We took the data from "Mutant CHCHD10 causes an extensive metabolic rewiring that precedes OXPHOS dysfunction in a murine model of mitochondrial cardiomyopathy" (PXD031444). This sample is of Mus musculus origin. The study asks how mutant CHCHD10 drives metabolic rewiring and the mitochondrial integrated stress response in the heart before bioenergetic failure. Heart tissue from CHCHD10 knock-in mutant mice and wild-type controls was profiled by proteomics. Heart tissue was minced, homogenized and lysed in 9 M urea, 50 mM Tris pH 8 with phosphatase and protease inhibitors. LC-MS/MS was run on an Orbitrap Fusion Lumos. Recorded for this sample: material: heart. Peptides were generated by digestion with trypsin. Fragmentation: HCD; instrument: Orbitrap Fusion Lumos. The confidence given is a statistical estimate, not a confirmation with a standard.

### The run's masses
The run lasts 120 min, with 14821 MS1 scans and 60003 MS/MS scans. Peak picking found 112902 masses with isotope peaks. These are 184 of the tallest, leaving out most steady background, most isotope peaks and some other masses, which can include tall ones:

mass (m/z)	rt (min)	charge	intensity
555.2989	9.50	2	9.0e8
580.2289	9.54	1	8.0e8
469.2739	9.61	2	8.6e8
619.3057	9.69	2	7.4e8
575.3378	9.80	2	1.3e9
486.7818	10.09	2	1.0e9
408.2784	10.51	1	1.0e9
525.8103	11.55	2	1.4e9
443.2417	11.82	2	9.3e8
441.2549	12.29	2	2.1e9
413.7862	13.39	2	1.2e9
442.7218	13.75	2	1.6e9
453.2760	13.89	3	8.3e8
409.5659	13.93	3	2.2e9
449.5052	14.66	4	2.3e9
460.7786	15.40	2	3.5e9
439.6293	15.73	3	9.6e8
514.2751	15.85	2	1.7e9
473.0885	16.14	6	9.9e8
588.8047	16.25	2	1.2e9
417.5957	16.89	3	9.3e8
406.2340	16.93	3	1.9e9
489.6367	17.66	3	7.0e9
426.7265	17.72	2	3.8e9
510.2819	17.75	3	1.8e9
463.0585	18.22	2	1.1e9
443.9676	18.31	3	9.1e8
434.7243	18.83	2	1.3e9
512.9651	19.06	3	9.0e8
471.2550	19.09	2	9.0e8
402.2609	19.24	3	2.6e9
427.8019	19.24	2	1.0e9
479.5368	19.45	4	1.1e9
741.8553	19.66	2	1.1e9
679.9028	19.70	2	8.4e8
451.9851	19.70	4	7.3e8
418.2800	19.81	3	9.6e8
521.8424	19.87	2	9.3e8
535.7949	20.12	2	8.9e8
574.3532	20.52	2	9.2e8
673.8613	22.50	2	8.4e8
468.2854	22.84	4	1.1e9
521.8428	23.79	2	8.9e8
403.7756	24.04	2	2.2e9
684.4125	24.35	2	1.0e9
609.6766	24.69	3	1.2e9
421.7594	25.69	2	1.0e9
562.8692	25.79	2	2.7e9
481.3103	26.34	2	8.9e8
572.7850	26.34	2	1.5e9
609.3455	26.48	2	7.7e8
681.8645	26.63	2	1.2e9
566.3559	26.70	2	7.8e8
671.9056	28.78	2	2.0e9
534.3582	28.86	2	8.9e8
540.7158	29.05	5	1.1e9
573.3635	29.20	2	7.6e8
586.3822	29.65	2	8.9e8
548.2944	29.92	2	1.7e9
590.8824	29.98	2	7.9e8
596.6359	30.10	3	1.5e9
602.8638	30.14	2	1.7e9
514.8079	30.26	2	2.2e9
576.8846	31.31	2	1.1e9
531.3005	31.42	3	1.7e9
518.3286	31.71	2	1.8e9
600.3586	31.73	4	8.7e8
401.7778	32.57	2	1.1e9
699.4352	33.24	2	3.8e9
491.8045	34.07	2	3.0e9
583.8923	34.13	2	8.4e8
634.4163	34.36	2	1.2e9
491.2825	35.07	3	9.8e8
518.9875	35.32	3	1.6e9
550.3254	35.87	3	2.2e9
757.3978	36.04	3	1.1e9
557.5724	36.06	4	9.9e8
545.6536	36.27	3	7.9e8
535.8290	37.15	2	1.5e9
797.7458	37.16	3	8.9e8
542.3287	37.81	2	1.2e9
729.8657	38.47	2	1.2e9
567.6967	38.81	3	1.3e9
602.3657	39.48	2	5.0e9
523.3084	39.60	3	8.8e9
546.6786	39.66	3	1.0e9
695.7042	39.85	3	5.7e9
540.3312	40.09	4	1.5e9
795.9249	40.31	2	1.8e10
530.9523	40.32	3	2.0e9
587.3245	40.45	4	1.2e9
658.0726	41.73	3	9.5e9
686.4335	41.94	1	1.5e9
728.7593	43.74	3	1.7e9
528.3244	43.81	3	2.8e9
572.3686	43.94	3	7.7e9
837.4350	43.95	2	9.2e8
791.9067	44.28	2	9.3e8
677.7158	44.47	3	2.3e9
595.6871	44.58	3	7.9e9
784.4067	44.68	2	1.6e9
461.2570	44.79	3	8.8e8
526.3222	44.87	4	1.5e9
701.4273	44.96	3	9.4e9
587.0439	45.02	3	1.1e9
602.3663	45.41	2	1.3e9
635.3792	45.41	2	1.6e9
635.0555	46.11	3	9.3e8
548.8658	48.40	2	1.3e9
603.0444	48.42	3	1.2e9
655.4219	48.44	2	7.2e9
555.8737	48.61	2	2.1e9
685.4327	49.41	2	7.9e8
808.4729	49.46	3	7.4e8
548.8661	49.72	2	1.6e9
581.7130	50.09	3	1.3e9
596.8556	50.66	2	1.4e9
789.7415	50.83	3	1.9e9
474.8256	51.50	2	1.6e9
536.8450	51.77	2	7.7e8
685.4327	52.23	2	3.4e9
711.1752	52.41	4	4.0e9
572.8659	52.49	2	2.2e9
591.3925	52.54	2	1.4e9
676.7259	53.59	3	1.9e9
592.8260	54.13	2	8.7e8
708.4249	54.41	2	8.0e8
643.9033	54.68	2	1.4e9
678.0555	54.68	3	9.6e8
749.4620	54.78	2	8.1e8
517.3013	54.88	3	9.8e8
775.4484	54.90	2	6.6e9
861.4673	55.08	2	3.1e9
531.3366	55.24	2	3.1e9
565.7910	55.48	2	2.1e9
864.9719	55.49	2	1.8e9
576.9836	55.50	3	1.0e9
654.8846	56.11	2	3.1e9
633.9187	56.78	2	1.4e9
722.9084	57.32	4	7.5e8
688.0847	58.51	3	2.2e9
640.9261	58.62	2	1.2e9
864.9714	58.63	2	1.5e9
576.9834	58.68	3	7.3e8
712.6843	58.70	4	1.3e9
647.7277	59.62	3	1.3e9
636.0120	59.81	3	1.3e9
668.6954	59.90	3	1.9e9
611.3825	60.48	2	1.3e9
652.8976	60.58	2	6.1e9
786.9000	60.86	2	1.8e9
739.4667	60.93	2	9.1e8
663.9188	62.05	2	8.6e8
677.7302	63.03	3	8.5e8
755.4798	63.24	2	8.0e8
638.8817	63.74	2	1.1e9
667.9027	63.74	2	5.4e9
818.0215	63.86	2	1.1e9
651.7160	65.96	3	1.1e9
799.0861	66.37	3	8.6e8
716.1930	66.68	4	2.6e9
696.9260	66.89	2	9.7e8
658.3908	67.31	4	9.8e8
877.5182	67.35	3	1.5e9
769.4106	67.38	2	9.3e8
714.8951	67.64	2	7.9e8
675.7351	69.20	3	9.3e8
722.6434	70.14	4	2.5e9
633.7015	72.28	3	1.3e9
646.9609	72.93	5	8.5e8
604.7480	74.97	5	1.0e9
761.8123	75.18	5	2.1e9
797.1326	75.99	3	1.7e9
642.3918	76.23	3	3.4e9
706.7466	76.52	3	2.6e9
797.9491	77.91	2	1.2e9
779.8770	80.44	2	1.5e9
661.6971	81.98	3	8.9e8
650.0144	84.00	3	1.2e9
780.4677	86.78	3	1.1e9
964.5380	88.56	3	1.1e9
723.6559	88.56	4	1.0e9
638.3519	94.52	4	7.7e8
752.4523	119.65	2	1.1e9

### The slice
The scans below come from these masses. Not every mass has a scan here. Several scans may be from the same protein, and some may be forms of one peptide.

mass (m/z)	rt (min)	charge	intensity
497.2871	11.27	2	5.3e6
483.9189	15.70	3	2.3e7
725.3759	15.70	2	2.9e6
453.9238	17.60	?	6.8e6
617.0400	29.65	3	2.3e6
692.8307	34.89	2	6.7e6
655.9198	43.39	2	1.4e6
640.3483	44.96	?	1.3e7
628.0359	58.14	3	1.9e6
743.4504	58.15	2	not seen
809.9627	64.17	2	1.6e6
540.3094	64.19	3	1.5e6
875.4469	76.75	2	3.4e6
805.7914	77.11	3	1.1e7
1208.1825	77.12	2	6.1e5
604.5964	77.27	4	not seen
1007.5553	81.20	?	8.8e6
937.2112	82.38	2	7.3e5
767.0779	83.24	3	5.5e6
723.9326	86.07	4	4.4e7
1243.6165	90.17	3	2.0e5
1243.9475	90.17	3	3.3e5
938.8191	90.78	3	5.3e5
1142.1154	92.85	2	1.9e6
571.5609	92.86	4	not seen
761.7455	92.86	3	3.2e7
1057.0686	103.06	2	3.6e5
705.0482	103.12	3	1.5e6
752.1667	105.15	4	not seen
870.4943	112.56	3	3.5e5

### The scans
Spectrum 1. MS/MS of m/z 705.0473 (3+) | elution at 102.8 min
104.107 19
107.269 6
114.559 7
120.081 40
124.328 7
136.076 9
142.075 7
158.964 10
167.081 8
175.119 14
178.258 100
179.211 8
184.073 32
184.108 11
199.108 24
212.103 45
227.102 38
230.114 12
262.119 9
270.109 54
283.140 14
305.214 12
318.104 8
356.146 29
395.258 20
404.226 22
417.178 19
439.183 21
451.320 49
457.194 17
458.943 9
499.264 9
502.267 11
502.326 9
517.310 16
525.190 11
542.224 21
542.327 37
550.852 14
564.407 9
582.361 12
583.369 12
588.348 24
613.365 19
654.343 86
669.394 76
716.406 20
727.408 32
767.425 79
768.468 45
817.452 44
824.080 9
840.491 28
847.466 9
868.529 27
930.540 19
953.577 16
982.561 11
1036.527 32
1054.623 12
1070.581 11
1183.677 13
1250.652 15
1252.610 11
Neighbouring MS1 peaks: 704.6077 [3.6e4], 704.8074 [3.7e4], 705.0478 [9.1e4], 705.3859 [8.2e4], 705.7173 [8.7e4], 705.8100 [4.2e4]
Call: (+304.21)-AYDLPGDFLTQALTQR (99%)
Peak labels:
* 120.081 = Imm-F
* 136.076 = Imm-Y
* 175.119 = y1
* 270.109 = internal PGD
* 305.214 = intact tag
* 404.226 = y3
* 417.178 = internal PGDF
* 517.310 = y4
* 588.348 = y5
* 654.343 = b3
* 716.406 = y6
* 767.425 = b4
* 817.452 = y7
* 930.540 = y8
* 1036.527 = b7

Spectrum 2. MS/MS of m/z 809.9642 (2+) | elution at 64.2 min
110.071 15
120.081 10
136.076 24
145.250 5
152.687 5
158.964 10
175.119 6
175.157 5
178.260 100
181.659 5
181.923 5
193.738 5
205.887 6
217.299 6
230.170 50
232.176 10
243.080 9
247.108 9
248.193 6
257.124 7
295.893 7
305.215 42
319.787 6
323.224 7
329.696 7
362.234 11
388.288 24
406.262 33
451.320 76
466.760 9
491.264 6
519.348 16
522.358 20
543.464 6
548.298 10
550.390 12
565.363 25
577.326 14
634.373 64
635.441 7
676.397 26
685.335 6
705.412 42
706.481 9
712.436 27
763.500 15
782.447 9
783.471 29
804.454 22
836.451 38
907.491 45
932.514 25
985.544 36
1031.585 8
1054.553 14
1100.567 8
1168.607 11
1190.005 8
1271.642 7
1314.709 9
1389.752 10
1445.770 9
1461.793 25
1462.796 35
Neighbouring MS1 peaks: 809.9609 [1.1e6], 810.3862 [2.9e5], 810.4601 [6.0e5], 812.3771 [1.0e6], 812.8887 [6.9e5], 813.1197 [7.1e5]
Call: (+304.21)-TLDAMAFNK(+304.21) (99%)
Peak labels:
* 120.081 = Imm-F
* 305.215 = intact tag
* 406.262 = b1
* 451.320 = y1
* 519.348 = b2
* 565.363 = y2
* 634.373 = b3
* 705.412 = b4
* 712.436 = y3
* 783.471 = y4
* 836.451 = b5
* 907.491 = b6
* 985.544 = y6
* 1054.553 = b7
* 1100.567 = y7
* 1168.607 = b8

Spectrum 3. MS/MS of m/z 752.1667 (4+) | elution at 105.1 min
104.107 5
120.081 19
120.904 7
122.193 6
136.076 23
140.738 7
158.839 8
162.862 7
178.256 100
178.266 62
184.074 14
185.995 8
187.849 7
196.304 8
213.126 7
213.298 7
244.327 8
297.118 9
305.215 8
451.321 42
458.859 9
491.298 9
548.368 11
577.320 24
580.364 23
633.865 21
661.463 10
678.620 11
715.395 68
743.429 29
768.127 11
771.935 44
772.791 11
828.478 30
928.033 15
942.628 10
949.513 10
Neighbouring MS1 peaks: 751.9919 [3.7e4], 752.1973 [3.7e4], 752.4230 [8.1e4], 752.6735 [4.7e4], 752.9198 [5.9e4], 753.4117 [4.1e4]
Call: (+304.21)-EK(+304.21)DGDLYILAQNFFYEK(+304.21) (99%)
Peak labels:
* 120.081 = Imm-F
* 136.076 = Imm-Y
* 305.215 = intact tag
* 451.321 = y1
* 491.298 = b3²⁺
* 577.320 = b5²⁺
* 580.364 = y2
* 633.865 = b6²⁺
* 715.395 = b7²⁺
* 743.429 = y3
* 771.935 = b8²⁺
* 828.478 = b9²⁺
* 928.033 = b11²⁺

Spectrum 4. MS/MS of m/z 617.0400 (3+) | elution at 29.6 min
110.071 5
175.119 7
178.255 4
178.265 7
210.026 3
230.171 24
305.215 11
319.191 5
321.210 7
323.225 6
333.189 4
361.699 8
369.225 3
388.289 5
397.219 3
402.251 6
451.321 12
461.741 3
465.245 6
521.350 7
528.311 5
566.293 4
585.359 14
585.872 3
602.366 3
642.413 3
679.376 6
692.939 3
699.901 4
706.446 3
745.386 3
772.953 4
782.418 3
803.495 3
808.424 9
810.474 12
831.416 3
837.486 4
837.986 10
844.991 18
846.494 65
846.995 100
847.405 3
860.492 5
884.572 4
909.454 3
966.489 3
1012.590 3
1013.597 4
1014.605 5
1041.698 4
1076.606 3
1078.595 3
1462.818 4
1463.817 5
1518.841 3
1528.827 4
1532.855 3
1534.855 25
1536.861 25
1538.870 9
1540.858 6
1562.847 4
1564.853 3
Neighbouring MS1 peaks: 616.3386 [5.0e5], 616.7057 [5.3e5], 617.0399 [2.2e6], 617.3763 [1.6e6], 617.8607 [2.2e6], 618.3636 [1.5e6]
Call: (+304.21)-C(+57.02)TLEGTK(+304.21)K(+304.21) (90%)
Peak labels:
* 305.215 = intact tag
* 451.321 = y1
* 465.245 = b1
* 521.350 = y4²⁺
* 566.293 = b2
* 585.872 = y5²⁺
* 642.413 = y6²⁺
* 679.376 = b3
* 692.939 = y7²⁺
* 699.901 = b7²⁺
* 808.424 = b4
* 966.489 = b6
* 1041.698 = y4

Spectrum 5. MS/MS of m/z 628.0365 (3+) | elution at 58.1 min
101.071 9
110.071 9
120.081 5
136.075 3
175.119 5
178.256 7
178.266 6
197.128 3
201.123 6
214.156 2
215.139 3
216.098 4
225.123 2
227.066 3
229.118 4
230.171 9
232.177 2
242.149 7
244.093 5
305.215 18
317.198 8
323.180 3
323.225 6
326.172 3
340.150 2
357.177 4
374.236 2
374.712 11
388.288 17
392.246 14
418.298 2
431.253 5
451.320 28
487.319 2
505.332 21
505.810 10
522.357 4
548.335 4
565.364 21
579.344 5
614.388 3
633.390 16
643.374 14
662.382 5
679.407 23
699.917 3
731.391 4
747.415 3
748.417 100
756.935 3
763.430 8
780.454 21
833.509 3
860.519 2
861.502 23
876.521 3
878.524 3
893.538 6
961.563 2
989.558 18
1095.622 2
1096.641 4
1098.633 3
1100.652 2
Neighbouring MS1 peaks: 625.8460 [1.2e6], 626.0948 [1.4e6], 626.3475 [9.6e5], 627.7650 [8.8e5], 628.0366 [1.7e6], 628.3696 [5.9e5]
Call: (+304.21)-SLQDLQLTNNK(+304.21) (99%)
Peak labels:
* 101.071 = Imm-Q
* 197.128 = internal LT-H2O
* 201.123 = internal DL-CO
* 214.156 = internal LQ-CO
* 215.139 = internal LT
* 216.098 = internal TN
* 229.118 = internal DL
* 242.149 = internal LQ
* 244.093 = internal QD
* 305.215 = intact tag
* 357.177 = internal LQD
* 392.246 = b1
* 451.320 = y1
* 487.319 = b2-H2O
* 505.332 = b2
* 548.335 = y2-NH3
* 565.364 = y2
* 633.390 = b3
* 662.382 = y3-NH3
* 679.407 = y3
* 731.391 = b4-NH3
* 748.417 = b4
* 763.430 = y4-NH3
* 780.454 = y4
* 833.509 = a5
* 861.502 = b5
* 893.538 = y5
* 961.563 = a6
* 989.558 = b6

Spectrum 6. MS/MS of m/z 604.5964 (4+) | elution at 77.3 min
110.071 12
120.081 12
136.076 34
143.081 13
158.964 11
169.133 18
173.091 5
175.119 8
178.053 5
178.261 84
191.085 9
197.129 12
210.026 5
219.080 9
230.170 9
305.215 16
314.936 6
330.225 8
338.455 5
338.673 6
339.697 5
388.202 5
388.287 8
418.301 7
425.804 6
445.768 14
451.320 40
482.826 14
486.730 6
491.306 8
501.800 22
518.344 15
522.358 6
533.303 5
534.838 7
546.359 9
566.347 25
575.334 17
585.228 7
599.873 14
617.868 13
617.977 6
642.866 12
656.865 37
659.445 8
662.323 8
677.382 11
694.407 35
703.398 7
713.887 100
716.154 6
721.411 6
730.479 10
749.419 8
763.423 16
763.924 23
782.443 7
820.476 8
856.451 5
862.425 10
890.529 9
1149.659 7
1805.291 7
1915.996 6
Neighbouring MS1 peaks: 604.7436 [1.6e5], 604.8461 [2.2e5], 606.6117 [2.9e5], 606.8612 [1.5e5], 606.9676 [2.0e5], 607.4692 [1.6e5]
Call: (+304.21)-VRDVLDFYNVPVQDK(+304.21) (99%)
Peak labels:
* 120.081 = Imm-F
* 136.076 = Imm-Y
* 169.133 = internal VP-CO
* 197.129 = internal VP
* 305.215 = intact tag
* 445.768 = y5²⁺
* 451.320 = y1
* 501.800 = b6²⁺
* 566.347 = y2
* 575.334 = b7²⁺
* 656.865 = b8²⁺
* 677.382 = y3-NH3
* 694.407 = y3
* 713.887 = b9²⁺
* 763.423 = b10²⁺
* 763.924 = b10²⁺+i
* 890.529 = y5
* 1149.659 = b7

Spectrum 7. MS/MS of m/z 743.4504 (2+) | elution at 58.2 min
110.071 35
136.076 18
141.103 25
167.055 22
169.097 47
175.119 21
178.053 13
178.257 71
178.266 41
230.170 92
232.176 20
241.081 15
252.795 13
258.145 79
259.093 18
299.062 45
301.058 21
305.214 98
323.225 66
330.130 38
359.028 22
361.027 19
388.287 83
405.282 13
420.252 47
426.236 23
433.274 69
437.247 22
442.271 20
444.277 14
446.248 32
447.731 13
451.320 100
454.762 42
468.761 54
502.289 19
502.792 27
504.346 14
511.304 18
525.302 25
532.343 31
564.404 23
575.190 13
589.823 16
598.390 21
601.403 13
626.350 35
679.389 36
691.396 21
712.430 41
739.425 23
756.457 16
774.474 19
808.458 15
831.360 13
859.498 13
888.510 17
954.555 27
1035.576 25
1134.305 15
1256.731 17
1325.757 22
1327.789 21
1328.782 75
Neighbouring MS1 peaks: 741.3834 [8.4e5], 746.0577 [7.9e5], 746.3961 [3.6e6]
Call: (+304.21)-QVLENFK(+304.21) (95%)
Peak labels:
* 305.214 = intact tag
* 405.282 = a1
* 433.274 = b1
* 451.320 = y1
* 504.346 = a2
* 532.343 = b2
* 598.390 = y2
* 712.430 = y3
* 756.457 = b4-H2O
* 774.474 = b4
* 888.510 = b5
* 954.555 = y5
* 1035.576 = b6

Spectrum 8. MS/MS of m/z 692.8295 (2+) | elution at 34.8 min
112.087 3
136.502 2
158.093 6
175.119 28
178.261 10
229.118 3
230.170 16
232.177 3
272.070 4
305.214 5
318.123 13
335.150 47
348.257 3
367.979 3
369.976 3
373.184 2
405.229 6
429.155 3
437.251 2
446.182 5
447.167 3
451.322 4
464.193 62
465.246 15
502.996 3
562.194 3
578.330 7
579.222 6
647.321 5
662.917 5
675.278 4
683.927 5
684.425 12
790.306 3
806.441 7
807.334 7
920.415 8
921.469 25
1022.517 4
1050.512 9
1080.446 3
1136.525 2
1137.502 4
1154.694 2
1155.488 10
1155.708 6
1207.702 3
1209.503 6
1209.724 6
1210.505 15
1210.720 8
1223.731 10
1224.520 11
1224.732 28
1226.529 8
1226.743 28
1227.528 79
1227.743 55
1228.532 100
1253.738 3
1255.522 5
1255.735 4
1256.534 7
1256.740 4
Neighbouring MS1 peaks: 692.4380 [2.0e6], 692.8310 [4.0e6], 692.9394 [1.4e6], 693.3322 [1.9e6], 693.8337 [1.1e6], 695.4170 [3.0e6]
Call: (+304.21)-C(+57.02)IDIDEC(+57.02)R (50%); or (+304.21)-C(+57.02)LDIDEC(+57.02)R (50%)
Peak labels under the best match:
* 112.087 = Imm-R-NH3
* 158.093 = y1-NH3
* 175.119 = y1
* 305.214 = intact tag
* 318.123 = y2-NH3
* 335.150 = y2
* 437.251 = a1
* 446.182 = y3-H2O
* 447.167 = y3-NH3
* 464.193 = y3
* 465.246 = b1
* 562.194 = y4-NH3
* 578.330 = b2
* 579.222 = y4
* 675.278 = y5-NH3
* 790.306 = y6-NH3
* 806.441 = b4
* 807.334 = y6
* 920.415 = y7
* 921.469 = b5
* 1022.517 = a6
* 1050.512 = b6

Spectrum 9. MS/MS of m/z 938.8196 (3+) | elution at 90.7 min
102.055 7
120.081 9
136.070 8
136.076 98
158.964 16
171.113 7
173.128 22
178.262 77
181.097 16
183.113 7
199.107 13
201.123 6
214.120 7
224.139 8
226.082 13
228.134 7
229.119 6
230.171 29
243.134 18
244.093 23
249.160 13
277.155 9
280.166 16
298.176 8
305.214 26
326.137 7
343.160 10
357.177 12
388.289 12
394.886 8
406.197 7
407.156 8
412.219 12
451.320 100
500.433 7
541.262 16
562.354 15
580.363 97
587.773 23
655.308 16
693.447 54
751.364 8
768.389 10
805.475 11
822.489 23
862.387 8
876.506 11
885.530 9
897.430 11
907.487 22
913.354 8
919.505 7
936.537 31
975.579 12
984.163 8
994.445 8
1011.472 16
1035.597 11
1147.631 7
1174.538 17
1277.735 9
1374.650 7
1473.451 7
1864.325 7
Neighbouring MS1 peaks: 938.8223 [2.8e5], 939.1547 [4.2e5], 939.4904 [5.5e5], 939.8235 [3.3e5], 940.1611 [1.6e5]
Call: SIPTVNENLENYYLEVNELEK(+304.21) (99%)
Peak labels:
* 102.055 = Imm-E
* 136.076 = Imm-Y
* 171.113 = internal PT-CO
* 173.128 = a2
* 181.097 = internal PT-H2O
* 183.113 = b2-H2O
* 199.107 = internal PT
* 201.123 = b2
* 214.120 = internal VN
* 226.082 = internal NE-H2O
* 228.134 = internal NL
* 229.119 = internal EV
* 243.134 = internal LE
* 244.093 = internal NE
* 249.160 = internal YL-CO
* 277.155 = internal YL
* 280.166 = b3-H2O
* 298.176 = b3
* 305.214 = intact tag
* 343.160 = internal VNE
* 357.177 = internal ENL
* 406.197 = internal YLE
* 407.156 = internal ENY
* 412.219 = internal PTVN
* 451.320 = y1
* 541.262 = internal PTVNE
* 562.354 = y2-H2O
* 580.363 = y2
* 655.308 = internal PTVNEN
* 693.447 = y3
* 822.489 = y4
* 919.505 = y5-NH3
* 936.537 = y5
* 1035.597 = y6
* 1277.735 = y8
* 1374.650 = b12

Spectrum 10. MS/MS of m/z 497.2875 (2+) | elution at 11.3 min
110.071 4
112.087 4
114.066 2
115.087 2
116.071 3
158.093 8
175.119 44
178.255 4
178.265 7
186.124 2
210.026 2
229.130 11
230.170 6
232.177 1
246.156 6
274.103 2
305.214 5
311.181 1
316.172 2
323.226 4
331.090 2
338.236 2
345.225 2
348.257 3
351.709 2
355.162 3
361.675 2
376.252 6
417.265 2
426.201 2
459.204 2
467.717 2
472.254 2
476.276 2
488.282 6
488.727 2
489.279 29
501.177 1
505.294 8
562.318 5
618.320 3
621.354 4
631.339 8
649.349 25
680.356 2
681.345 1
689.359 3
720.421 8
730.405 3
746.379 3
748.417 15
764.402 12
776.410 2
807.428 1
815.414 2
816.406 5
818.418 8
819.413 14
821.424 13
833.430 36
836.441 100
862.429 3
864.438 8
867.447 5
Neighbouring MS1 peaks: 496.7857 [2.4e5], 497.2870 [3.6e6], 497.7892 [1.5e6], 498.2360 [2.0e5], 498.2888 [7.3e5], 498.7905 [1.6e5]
Call: (+304.21)-AEGSVAR (99%)
Peak labels:
* 112.087 = Imm-R-NH3
* 158.093 = y1-NH3
* 175.119 = y1
* 229.130 = y2-NH3
* 246.156 = y2
* 274.103 = internal EGS
* 305.214 = intact tag
* 345.225 = y3
* 348.257 = a1
* 376.252 = b1
* 472.254 = y5-NH3
* 488.282 = prec-H2O²⁺
* 489.279 = y5
* 505.294 = b2
* 562.318 = b3
* 618.320 = y6
* 621.354 = a4
* 631.339 = b4-H2O
* 649.349 = b4
* 720.421 = a5
* 730.405 = b5-H2O
* 748.417 = b5

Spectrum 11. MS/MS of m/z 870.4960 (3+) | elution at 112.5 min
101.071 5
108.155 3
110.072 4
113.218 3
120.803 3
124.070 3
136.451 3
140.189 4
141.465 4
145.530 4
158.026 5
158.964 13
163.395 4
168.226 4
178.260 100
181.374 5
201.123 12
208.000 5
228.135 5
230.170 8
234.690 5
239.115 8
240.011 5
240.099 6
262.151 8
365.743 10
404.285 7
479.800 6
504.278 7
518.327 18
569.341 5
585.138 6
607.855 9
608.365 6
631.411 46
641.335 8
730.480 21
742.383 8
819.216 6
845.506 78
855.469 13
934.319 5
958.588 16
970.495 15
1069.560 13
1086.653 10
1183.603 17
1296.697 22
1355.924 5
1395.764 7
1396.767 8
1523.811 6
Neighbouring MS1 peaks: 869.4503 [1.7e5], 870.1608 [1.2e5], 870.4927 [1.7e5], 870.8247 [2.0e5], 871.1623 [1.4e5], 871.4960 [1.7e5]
Call: (+304.21)-VNIVDLQQVINVDLTHIESR (99%)
Peak labels:
* 101.071 = Imm-Q
* 110.072 = Imm-H
* 228.135 = internal NI
* 239.115 = internal TH
* 262.151 = y2
* 404.285 = b1
* 504.278 = y4
* 518.327 = b2
* 631.411 = b3
* 641.335 = y5
* 730.480 = b4
* 742.383 = y6
* 845.506 = b5
* 855.469 = y7
* 958.588 = b6
* 970.495 = y8
* 1069.560 = y9
* 1086.653 = b7
* 1183.603 = y10
* 1296.697 = y11
* 1395.764 = y12
* 1396.767 = y12+i
* 1523.811 = y13

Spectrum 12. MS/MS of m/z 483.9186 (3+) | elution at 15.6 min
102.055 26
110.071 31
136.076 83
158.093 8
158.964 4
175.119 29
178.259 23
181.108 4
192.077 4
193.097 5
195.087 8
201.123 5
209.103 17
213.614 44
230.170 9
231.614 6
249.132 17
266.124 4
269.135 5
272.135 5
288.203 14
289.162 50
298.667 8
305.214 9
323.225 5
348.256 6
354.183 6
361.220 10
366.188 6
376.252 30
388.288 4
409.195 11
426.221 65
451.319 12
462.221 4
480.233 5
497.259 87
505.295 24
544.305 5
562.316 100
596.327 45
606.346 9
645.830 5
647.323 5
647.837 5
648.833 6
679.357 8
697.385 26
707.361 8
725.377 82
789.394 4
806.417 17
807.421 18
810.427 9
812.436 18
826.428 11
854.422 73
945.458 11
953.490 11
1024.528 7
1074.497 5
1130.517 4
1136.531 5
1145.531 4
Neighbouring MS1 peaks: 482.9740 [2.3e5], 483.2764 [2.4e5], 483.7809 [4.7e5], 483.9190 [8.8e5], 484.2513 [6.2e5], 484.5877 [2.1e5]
Call: (+304.21)-AEGYEVAHGGR (99%)
Peak labels:
* 102.055 = Imm-E
* 110.071 = Imm-H
* 136.076 = Imm-Y
* 158.093 = y1-NH3
* 175.119 = y1
* 181.108 = internal AH-CO
* 195.087 = internal HG
* 209.103 = internal AH
* 213.614 = y4²⁺
* 249.132 = y5²⁺
* 266.124 = internal AHG
* 272.135 = y3-NH3
* 289.162 = y3
* 298.667 = y6²⁺
* 305.214 = intact tag
* 348.256 = a1
* 354.183 = y7-H2O²⁺
* 376.252 = b1
* 409.195 = y4-NH3
* 426.221 = y4
* 480.233 = y5-NH3
* 497.259 = y5
* 505.295 = b2
* 544.305 = b3-H2O
* 562.316 = b3
* 596.327 = y6
* 697.385 = a4
* 725.377 = b4
* 826.428 = a5
* 854.422 = b5
* 945.458 = y9
* 953.490 = b6
* 1024.528 = b7
* 1074.497 = y10

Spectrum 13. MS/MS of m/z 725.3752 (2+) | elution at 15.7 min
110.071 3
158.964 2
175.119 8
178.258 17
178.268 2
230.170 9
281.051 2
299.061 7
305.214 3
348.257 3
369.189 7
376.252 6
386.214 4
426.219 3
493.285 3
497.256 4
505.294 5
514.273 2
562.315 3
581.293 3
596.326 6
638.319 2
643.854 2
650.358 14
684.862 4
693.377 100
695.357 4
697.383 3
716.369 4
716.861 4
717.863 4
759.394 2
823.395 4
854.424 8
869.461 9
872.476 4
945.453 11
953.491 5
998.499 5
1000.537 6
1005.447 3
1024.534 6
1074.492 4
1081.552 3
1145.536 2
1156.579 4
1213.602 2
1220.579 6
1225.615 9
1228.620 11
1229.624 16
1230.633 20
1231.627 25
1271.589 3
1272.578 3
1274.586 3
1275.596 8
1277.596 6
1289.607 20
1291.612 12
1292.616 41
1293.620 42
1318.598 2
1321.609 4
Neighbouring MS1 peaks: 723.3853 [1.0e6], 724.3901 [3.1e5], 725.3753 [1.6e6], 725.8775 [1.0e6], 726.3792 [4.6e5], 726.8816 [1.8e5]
The same neutral mass as scan 12, in a different charge state and at about the same time. Recurring here: that scan's b6, b7, y1, y4, y5, y6, y9 and y10.
Call: (+304.21)-AEGYEVAHGGR (99%)
Peak labels:
* 110.071 = Imm-H
* 175.119 = y1
* 305.214 = intact tag
* 348.257 = a1
* 376.252 = b1
* 426.219 = y4
* 497.256 = y5
* 505.294 = b2
* 562.315 = b3
* 581.293 = b8²⁺
* 596.326 = y6
* 638.319 = b10²⁺
* 716.369 = prec-H2O²⁺
* 716.861 = prec-NH3²⁺
* 854.424 = b5
* 945.453 = y9
* 953.491 = b6
* 1024.534 = b7
* 1074.492 = y10

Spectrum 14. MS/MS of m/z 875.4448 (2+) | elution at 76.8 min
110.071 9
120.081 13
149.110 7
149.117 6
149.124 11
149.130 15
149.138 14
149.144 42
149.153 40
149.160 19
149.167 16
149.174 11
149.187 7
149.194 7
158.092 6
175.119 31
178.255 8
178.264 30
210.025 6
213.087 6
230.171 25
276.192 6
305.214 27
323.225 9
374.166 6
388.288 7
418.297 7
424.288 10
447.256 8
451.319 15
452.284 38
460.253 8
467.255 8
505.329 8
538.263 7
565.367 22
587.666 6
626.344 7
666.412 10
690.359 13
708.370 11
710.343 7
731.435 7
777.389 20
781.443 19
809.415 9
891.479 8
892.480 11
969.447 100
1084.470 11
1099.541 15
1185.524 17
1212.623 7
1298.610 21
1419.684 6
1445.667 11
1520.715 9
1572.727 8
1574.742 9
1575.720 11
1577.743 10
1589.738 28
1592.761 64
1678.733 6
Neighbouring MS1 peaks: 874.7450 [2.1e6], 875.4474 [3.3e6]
Call: (+304.21)-FITDC(+57.02)TGLFSER (99%)
Peak labels:
* 120.081 = Imm-F
* 158.092 = y1-NH3
* 175.119 = y1
* 305.214 = intact tag
* 374.166 = y3-NH3
* 424.288 = a1
* 452.284 = b1
* 538.263 = y4
* 565.367 = b2
* 666.412 = b3
* 690.359 = y6-H2O
* 708.370 = y6
* 781.443 = b4
* 809.415 = y7
* 969.447 = y8
* 1084.470 = y9
* 1099.541 = b7
* 1185.524 = y10
* 1212.623 = b8
* 1298.610 = y11

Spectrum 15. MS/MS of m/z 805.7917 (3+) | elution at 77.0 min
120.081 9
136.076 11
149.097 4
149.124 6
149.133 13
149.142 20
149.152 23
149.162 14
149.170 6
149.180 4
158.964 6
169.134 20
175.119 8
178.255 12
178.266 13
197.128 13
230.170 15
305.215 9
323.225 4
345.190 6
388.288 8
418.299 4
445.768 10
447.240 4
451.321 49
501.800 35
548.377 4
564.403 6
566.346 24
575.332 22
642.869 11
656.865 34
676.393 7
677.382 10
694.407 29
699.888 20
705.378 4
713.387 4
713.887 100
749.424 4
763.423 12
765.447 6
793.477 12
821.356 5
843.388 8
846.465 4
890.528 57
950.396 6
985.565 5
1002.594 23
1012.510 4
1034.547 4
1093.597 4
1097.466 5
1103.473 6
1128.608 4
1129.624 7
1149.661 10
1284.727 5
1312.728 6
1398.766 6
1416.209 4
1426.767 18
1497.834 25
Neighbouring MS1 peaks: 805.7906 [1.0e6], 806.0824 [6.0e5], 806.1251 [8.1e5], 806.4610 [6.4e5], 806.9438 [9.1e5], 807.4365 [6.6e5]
Same neutral mass as scan 6, at another charge and at about the same time. The peaks in common include scan 6's b8²⁺, b9²⁺, b10²⁺, y1, y2, y3, y5 and y5²⁺.
Call: (+304.21)-VRDVLDFYNVPVQDK(+304.21) (99%)
Peak labels:
* 120.081 = Imm-F
* 136.076 = Imm-Y
* 169.134 = internal VP-CO
* 197.128 = internal VP
* 305.215 = intact tag
* 445.768 = y5²⁺
* 451.321 = y1
* 501.800 = b6²⁺
* 566.346 = y2
* 575.332 = b7²⁺
* 656.865 = b8²⁺
* 676.393 = y3-H2O
* 677.382 = y3-NH3
* 694.407 = y3
* 705.378 = b9-NH3²⁺
* 713.887 = b9²⁺
* 763.423 = b10²⁺
* 793.477 = y4
* 890.528 = y5
* 985.565 = b6-NH3
* 1002.594 = b6
* 1149.661 = b7
* 1284.727 = a8
* 1312.728 = b8
* 1398.766 = a9
* 1426.767 = b9

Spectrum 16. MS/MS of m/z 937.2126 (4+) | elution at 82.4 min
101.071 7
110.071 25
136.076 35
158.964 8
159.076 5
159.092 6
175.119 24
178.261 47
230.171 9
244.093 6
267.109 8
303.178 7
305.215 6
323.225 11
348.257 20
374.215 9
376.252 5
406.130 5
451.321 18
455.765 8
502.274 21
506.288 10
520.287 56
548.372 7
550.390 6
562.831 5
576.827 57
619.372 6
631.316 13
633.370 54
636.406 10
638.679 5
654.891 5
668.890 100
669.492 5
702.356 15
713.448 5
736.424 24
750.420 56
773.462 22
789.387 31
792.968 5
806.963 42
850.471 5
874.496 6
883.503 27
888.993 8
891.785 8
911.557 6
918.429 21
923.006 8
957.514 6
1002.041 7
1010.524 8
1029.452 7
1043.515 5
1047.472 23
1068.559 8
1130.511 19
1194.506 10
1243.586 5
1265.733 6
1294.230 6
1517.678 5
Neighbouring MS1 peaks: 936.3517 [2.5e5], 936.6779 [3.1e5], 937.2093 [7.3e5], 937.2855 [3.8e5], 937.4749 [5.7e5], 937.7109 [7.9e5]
Call: (+304.21)-AFIHHELLAYLYSSADQSSLM(+15.99)EESAEQAQR selected as M+1 (98%)
Peak labels:
* 101.071 = Imm-Q
* 110.071 = Imm-H
* 136.076 = Imm-Y
* 159.076 = internal SA
* 175.119 = y1
* 244.093 = internal DQ
* 267.109 = internal HE
* 303.178 = y2
* 305.215 = intact tag
* 348.257 = a1
* 374.215 = y3
* 376.252 = b1
* 406.130 = internal M(+15.99)EE
* 455.765 = b5²⁺
* 502.274 = y4
* 520.287 = b6²⁺
* 576.827 = b7²⁺
* 631.316 = y5
* 633.370 = b8²⁺
* 636.406 = b3
* 668.890 = b9²⁺
* 702.356 = y6
* 750.420 = b10²⁺
* 773.462 = b4
* 789.387 = y7
* 806.963 = b11²⁺
* 918.429 = y8
* 923.006 = b13-H2O²⁺
* 1002.041 = b15-H2O²⁺
* 1029.452 = y9-H2O
* 1047.472 = y9
* 1068.559 = b16²⁺
* 1130.511 = y10-CH4SO
* 1194.506 = y10
* 1243.586 = y11-CH4SO
* 1265.733 = b8

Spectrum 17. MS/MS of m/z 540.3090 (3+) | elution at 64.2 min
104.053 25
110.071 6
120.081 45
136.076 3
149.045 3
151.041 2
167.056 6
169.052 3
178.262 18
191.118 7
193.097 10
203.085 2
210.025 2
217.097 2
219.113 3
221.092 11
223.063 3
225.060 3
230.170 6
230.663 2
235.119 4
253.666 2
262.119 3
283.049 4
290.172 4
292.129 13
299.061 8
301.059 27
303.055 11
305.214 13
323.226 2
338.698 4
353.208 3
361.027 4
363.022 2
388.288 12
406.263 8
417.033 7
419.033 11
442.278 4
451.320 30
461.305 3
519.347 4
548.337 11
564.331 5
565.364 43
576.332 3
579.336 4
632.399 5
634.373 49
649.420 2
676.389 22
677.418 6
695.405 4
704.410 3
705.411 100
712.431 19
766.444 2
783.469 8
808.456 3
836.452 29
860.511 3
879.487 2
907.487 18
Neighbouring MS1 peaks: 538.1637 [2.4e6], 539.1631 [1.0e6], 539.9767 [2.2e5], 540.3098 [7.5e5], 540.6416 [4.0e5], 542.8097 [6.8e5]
Same neutral mass as scan 2, in a different charge state and at about the same time. Shared peaks include that scan's b3, b4, b5, b6, y1, y2, y3 and y4.
Call: (+304.21)-TLDAMAFNK(+304.21) (99%)
Peak labels:
* 104.053 = Imm-M
* 120.081 = Imm-F
* 191.118 = internal AF-CO
* 203.085 = internal AM
* 219.113 = internal AF
* 262.119 = internal FN
* 305.214 = intact tag
* 406.263 = b1
* 451.320 = y1
* 519.347 = b2
* 548.337 = y2-NH3
* 565.364 = y2
* 634.373 = b3
* 677.418 = a4
* 695.405 = y3-NH3
* 705.411 = b4
* 712.431 = y3
* 766.444 = y4-NH3
* 783.469 = y4
* 808.456 = a5
* 836.452 = b5
* 907.487 = b6

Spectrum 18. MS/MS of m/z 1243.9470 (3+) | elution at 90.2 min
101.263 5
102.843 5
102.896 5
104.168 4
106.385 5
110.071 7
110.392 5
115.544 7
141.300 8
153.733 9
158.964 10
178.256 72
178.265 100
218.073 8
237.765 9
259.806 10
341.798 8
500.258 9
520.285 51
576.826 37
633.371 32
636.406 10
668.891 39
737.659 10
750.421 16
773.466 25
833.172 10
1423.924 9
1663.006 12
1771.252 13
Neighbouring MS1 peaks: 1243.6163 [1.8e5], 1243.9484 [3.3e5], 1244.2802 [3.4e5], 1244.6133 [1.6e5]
Call: (+304.21)-AFIHHELLAYLYSSADQSSLMEESAEQAQR selected as M+1 (55%)
Peak labels:
* 110.071 = Imm-H
* 520.285 = b6²⁺
* 576.826 = b7²⁺
* 633.371 = b8²⁺
* 636.406 = b3
* 668.891 = b9²⁺
* 750.421 = b10²⁺
* 773.466 = b4

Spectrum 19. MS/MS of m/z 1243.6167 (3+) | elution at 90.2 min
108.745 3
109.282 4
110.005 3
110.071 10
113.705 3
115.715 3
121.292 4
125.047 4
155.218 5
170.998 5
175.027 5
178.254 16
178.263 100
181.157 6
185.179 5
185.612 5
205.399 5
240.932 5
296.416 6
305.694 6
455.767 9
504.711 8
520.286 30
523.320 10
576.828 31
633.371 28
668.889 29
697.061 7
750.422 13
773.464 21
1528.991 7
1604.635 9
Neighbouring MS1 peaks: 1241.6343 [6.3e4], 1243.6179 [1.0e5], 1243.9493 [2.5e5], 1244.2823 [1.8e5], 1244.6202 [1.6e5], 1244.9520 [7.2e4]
Call: (+304.21)-AFIHHELLAYLYSSADQSSLMEESAEQAQR (90%)
Peak labels:
* 110.071 = Imm-H
* 455.767 = b5²⁺
* 520.286 = b6²⁺
* 523.320 = b2
* 576.828 = b7²⁺
* 633.371 = b8²⁺
* 668.889 = b9²⁺
* 750.422 = b10²⁺
* 773.464 = b4

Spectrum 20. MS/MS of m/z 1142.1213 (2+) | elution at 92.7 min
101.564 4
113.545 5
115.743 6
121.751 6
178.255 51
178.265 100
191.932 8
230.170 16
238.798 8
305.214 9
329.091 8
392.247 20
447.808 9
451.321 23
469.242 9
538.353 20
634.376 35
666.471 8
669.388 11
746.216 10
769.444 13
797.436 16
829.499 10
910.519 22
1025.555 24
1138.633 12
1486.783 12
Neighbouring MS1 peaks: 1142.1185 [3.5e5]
Call: (+304.21)-SLEYLDLSFNQMSK(+304.21) (90%)
Peak labels:
* 305.214 = intact tag
* 392.247 = b1
* 451.321 = y1
* 538.353 = y2
* 634.376 = b3
* 669.388 = y3
* 769.444 = a4
* 797.436 = b4
* 910.519 = b5
* 1025.555 = b6
* 1138.633 = b7
* 1486.783 = b10

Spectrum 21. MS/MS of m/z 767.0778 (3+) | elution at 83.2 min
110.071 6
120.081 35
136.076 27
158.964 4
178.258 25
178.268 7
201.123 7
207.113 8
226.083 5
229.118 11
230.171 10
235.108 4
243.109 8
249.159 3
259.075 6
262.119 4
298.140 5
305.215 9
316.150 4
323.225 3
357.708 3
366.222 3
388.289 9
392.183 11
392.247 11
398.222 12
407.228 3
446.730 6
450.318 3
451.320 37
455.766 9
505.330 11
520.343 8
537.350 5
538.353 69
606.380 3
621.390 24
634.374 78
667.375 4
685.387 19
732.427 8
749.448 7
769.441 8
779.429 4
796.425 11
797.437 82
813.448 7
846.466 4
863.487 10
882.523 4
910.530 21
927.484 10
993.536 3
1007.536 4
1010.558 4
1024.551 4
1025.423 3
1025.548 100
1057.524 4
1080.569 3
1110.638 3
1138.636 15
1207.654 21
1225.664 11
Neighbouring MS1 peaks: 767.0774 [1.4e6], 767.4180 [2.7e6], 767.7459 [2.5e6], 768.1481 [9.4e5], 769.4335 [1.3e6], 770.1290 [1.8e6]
Against scan 20, this peptide measures about 15.98 Da heavier. Shared peaks include scan 20's b1, b3, b4, b6, b7, y1 and y2. Shifted by that mass: scan 20's y3 to 685.387.
Call: (+304.21)-SLEYLDLSFNQM(+15.99)SK(+304.21) (99%)
Peak labels:
* 120.081 = Imm-F
* 136.076 = Imm-Y
* 201.123 = internal LS
* 207.113 = internal SF-CO
* 229.118 = internal LD
* 235.108 = internal SF
* 243.109 = internal NQ
* 262.119 = internal FN
* 298.140 = internal DLS-H2O
* 305.215 = intact tag
* 316.150 = internal DLS
* 392.183 = internal YLD
* 392.247 = b1
* 398.222 = y4-H2O²⁺
* 407.228 = y4²⁺
* 451.320 = y1
* 505.330 = b2
* 520.343 = y2-H2O
* 538.353 = y2
* 606.380 = a3
* 621.390 = y3-CH4SO
* 634.374 = b3
* 667.375 = y3-H2O
* 685.387 = y3
* 749.448 = y4-CH4SO
* 769.441 = a4
* 779.429 = b4-H2O
* 796.425 = y4-NH3
* 797.437 = b4
* 813.448 = y4
* 863.487 = y5-CH4SO
* 927.484 = y5
* 1007.536 = b6-H2O
* 1010.558 = y6-CH4SO
* 1025.548 = b6
* 1057.524 = y6-NH3
* 1110.638 = a7
* 1138.636 = b7
* 1207.654 = b8-H2O
* 1225.664 = b8

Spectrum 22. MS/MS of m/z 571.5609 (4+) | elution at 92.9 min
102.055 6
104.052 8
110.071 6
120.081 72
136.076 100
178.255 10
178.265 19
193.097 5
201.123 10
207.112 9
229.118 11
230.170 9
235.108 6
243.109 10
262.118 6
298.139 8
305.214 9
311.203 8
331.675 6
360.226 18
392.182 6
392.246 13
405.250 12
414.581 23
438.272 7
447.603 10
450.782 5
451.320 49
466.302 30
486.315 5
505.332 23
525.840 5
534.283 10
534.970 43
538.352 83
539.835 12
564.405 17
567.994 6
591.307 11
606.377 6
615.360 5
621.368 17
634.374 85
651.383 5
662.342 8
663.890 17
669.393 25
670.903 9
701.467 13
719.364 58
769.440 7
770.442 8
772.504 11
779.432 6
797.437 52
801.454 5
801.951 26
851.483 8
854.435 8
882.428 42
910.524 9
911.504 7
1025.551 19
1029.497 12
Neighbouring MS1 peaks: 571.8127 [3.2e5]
Same neutral mass as scan 20, at another charge and at about the same time. The peaks in common include that scan's b1, b3, b4, b5, b6, y1, y2 and y3.
Call: (+304.21)-SLEYLDLSFNQMSK(+304.21) (99%)
Peak labels:
* 102.055 = Imm-E
* 104.052 = Imm-M
* 120.081 = Imm-F
* 136.076 = Imm-Y
* 201.123 = internal LS
* 207.112 = internal SF-CO
* 229.118 = internal LD
* 235.108 = internal SF
* 243.109 = internal NQ
* 262.118 = internal FN
* 305.214 = intact tag
* 392.182 = internal YLD
* 392.246 = b1
* 451.320 = y1
* 505.332 = b2
* 538.352 = y2
* 606.377 = a3
* 634.374 = b3
* 651.383 = y3-H2O
* 669.393 = y3
* 769.440 = a4
* 779.432 = b4-H2O
* 797.437 = b4
* 910.524 = b5
* 1025.551 = b6

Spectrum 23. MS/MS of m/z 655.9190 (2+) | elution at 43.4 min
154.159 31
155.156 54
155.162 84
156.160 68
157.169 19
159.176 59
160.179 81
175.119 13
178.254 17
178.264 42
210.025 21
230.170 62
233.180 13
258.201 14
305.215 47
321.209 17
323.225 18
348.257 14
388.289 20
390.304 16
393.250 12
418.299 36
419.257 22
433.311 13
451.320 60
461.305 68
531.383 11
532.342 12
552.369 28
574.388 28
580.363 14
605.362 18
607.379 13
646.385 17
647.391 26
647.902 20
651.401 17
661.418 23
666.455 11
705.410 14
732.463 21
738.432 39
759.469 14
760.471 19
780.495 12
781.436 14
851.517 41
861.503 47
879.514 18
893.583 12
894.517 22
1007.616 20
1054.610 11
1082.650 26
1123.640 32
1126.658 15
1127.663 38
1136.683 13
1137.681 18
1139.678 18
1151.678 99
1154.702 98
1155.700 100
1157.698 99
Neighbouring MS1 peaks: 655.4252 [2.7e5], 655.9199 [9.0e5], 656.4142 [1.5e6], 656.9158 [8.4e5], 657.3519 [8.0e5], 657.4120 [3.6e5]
Call: not identified

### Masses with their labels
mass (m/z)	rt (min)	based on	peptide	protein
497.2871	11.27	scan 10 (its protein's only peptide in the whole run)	(+304.21)-AEGSVAR	Naa20 (rests on one peptide)
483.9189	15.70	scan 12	(+304.21)-AEGYEVAHGGR	Ppp5c
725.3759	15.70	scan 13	(+304.21)-AEGYEVAHGGR	Ppp5c
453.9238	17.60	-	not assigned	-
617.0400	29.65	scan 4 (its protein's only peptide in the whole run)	(+304.21)-C(+57.02)TLEGTK(+304.21)K(+304.21)	Sparc (rests on one peptide)
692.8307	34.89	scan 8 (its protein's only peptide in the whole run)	(+304.21)-C(+57.02)IDIDEC(+57.02)R (I or L uncertain)	Fbln5 (or a close relative) (rests on one peptide)
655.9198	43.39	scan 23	not assigned	-
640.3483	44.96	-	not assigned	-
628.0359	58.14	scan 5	(+304.21)-SLQDLQLTNNK(+304.21)	Lum
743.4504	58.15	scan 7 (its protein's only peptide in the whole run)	(+304.21)-QVLENFK(+304.21)	Protein Njmu-R1 (Q9CYI0) (rests on one peptide)
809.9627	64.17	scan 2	(+304.21)-TLDAMAFNK(+304.21)	Hexb
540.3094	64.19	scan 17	(+304.21)-TLDAMAFNK(+304.21)	Hexb
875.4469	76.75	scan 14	(+304.21)-FITDC(+57.02)TGLFSER	Ufl1
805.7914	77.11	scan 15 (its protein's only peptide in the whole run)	(+304.21)-VRDVLDFYNVPVQDK(+304.21)	Mrpl50 (rests on one peptide)
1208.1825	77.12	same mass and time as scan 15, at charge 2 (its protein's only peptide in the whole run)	(+304.21)-VRDVLDFYNVPVQDK(+304.21)	Mrpl50 (rests on one peptide)
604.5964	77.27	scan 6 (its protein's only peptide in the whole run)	(+304.21)-VRDVLDFYNVPVQDK(+304.21)	Mrpl50 (rests on one peptide)
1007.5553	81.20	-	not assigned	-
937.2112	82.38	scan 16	(+304.21)-AFIHHELLAYLYSSADQSSLM(+15.99)EESAEQAQR selected as M+1	Dnm2
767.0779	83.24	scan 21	(+304.21)-SLEYLDLSFNQM(+15.99)SK(+304.21)	Lum
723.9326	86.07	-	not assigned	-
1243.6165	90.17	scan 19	(+304.21)-AFIHHELLAYLYSSADQSSLMEESAEQAQR	Dnm2
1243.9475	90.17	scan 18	(+304.21)-AFIHHELLAYLYSSADQSSLMEESAEQAQR selected as M+1 (uncertain)	Dnm2, if the peptide is right
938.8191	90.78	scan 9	SIPTVNENLENYYLEVNELEK(+304.21)	Lum
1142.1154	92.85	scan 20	(+304.21)-SLEYLDLSFNQMSK(+304.21)	Lum
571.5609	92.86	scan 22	(+304.21)-SLEYLDLSFNQMSK(+304.21)	Lum
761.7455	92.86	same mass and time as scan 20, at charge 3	(+304.21)-SLEYLDLSFNQMSK(+304.21)	Lum
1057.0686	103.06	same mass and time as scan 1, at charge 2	(+304.21)-AYDLPGDFLTQALTQR	Ufl1
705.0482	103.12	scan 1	(+304.21)-AYDLPGDFLTQALTQR	Ufl1
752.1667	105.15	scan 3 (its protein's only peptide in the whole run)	(+304.21)-EK(+304.21)DGDLYILAQNFFYEK(+304.21)	Hs2st1 (rests on one peptide)
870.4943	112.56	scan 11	(+304.21)-VNIVDLQQVINVDLTHIESR	Ufl1

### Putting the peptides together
- Scans 1, 11 and 14: 3 peptides of E3 UFM1-protein ligase 1 (Ufl1, Q8CCJ3). These scans cover residues 77-96, 145-160 and 368-379 of its 793 residues.
- Scans 5, 9, 20, 21 and 22: 3 peptides of Lumican (Lum, P51885). These scans cover residues 138-148, 185-198 and 268-288 of its 338 residues.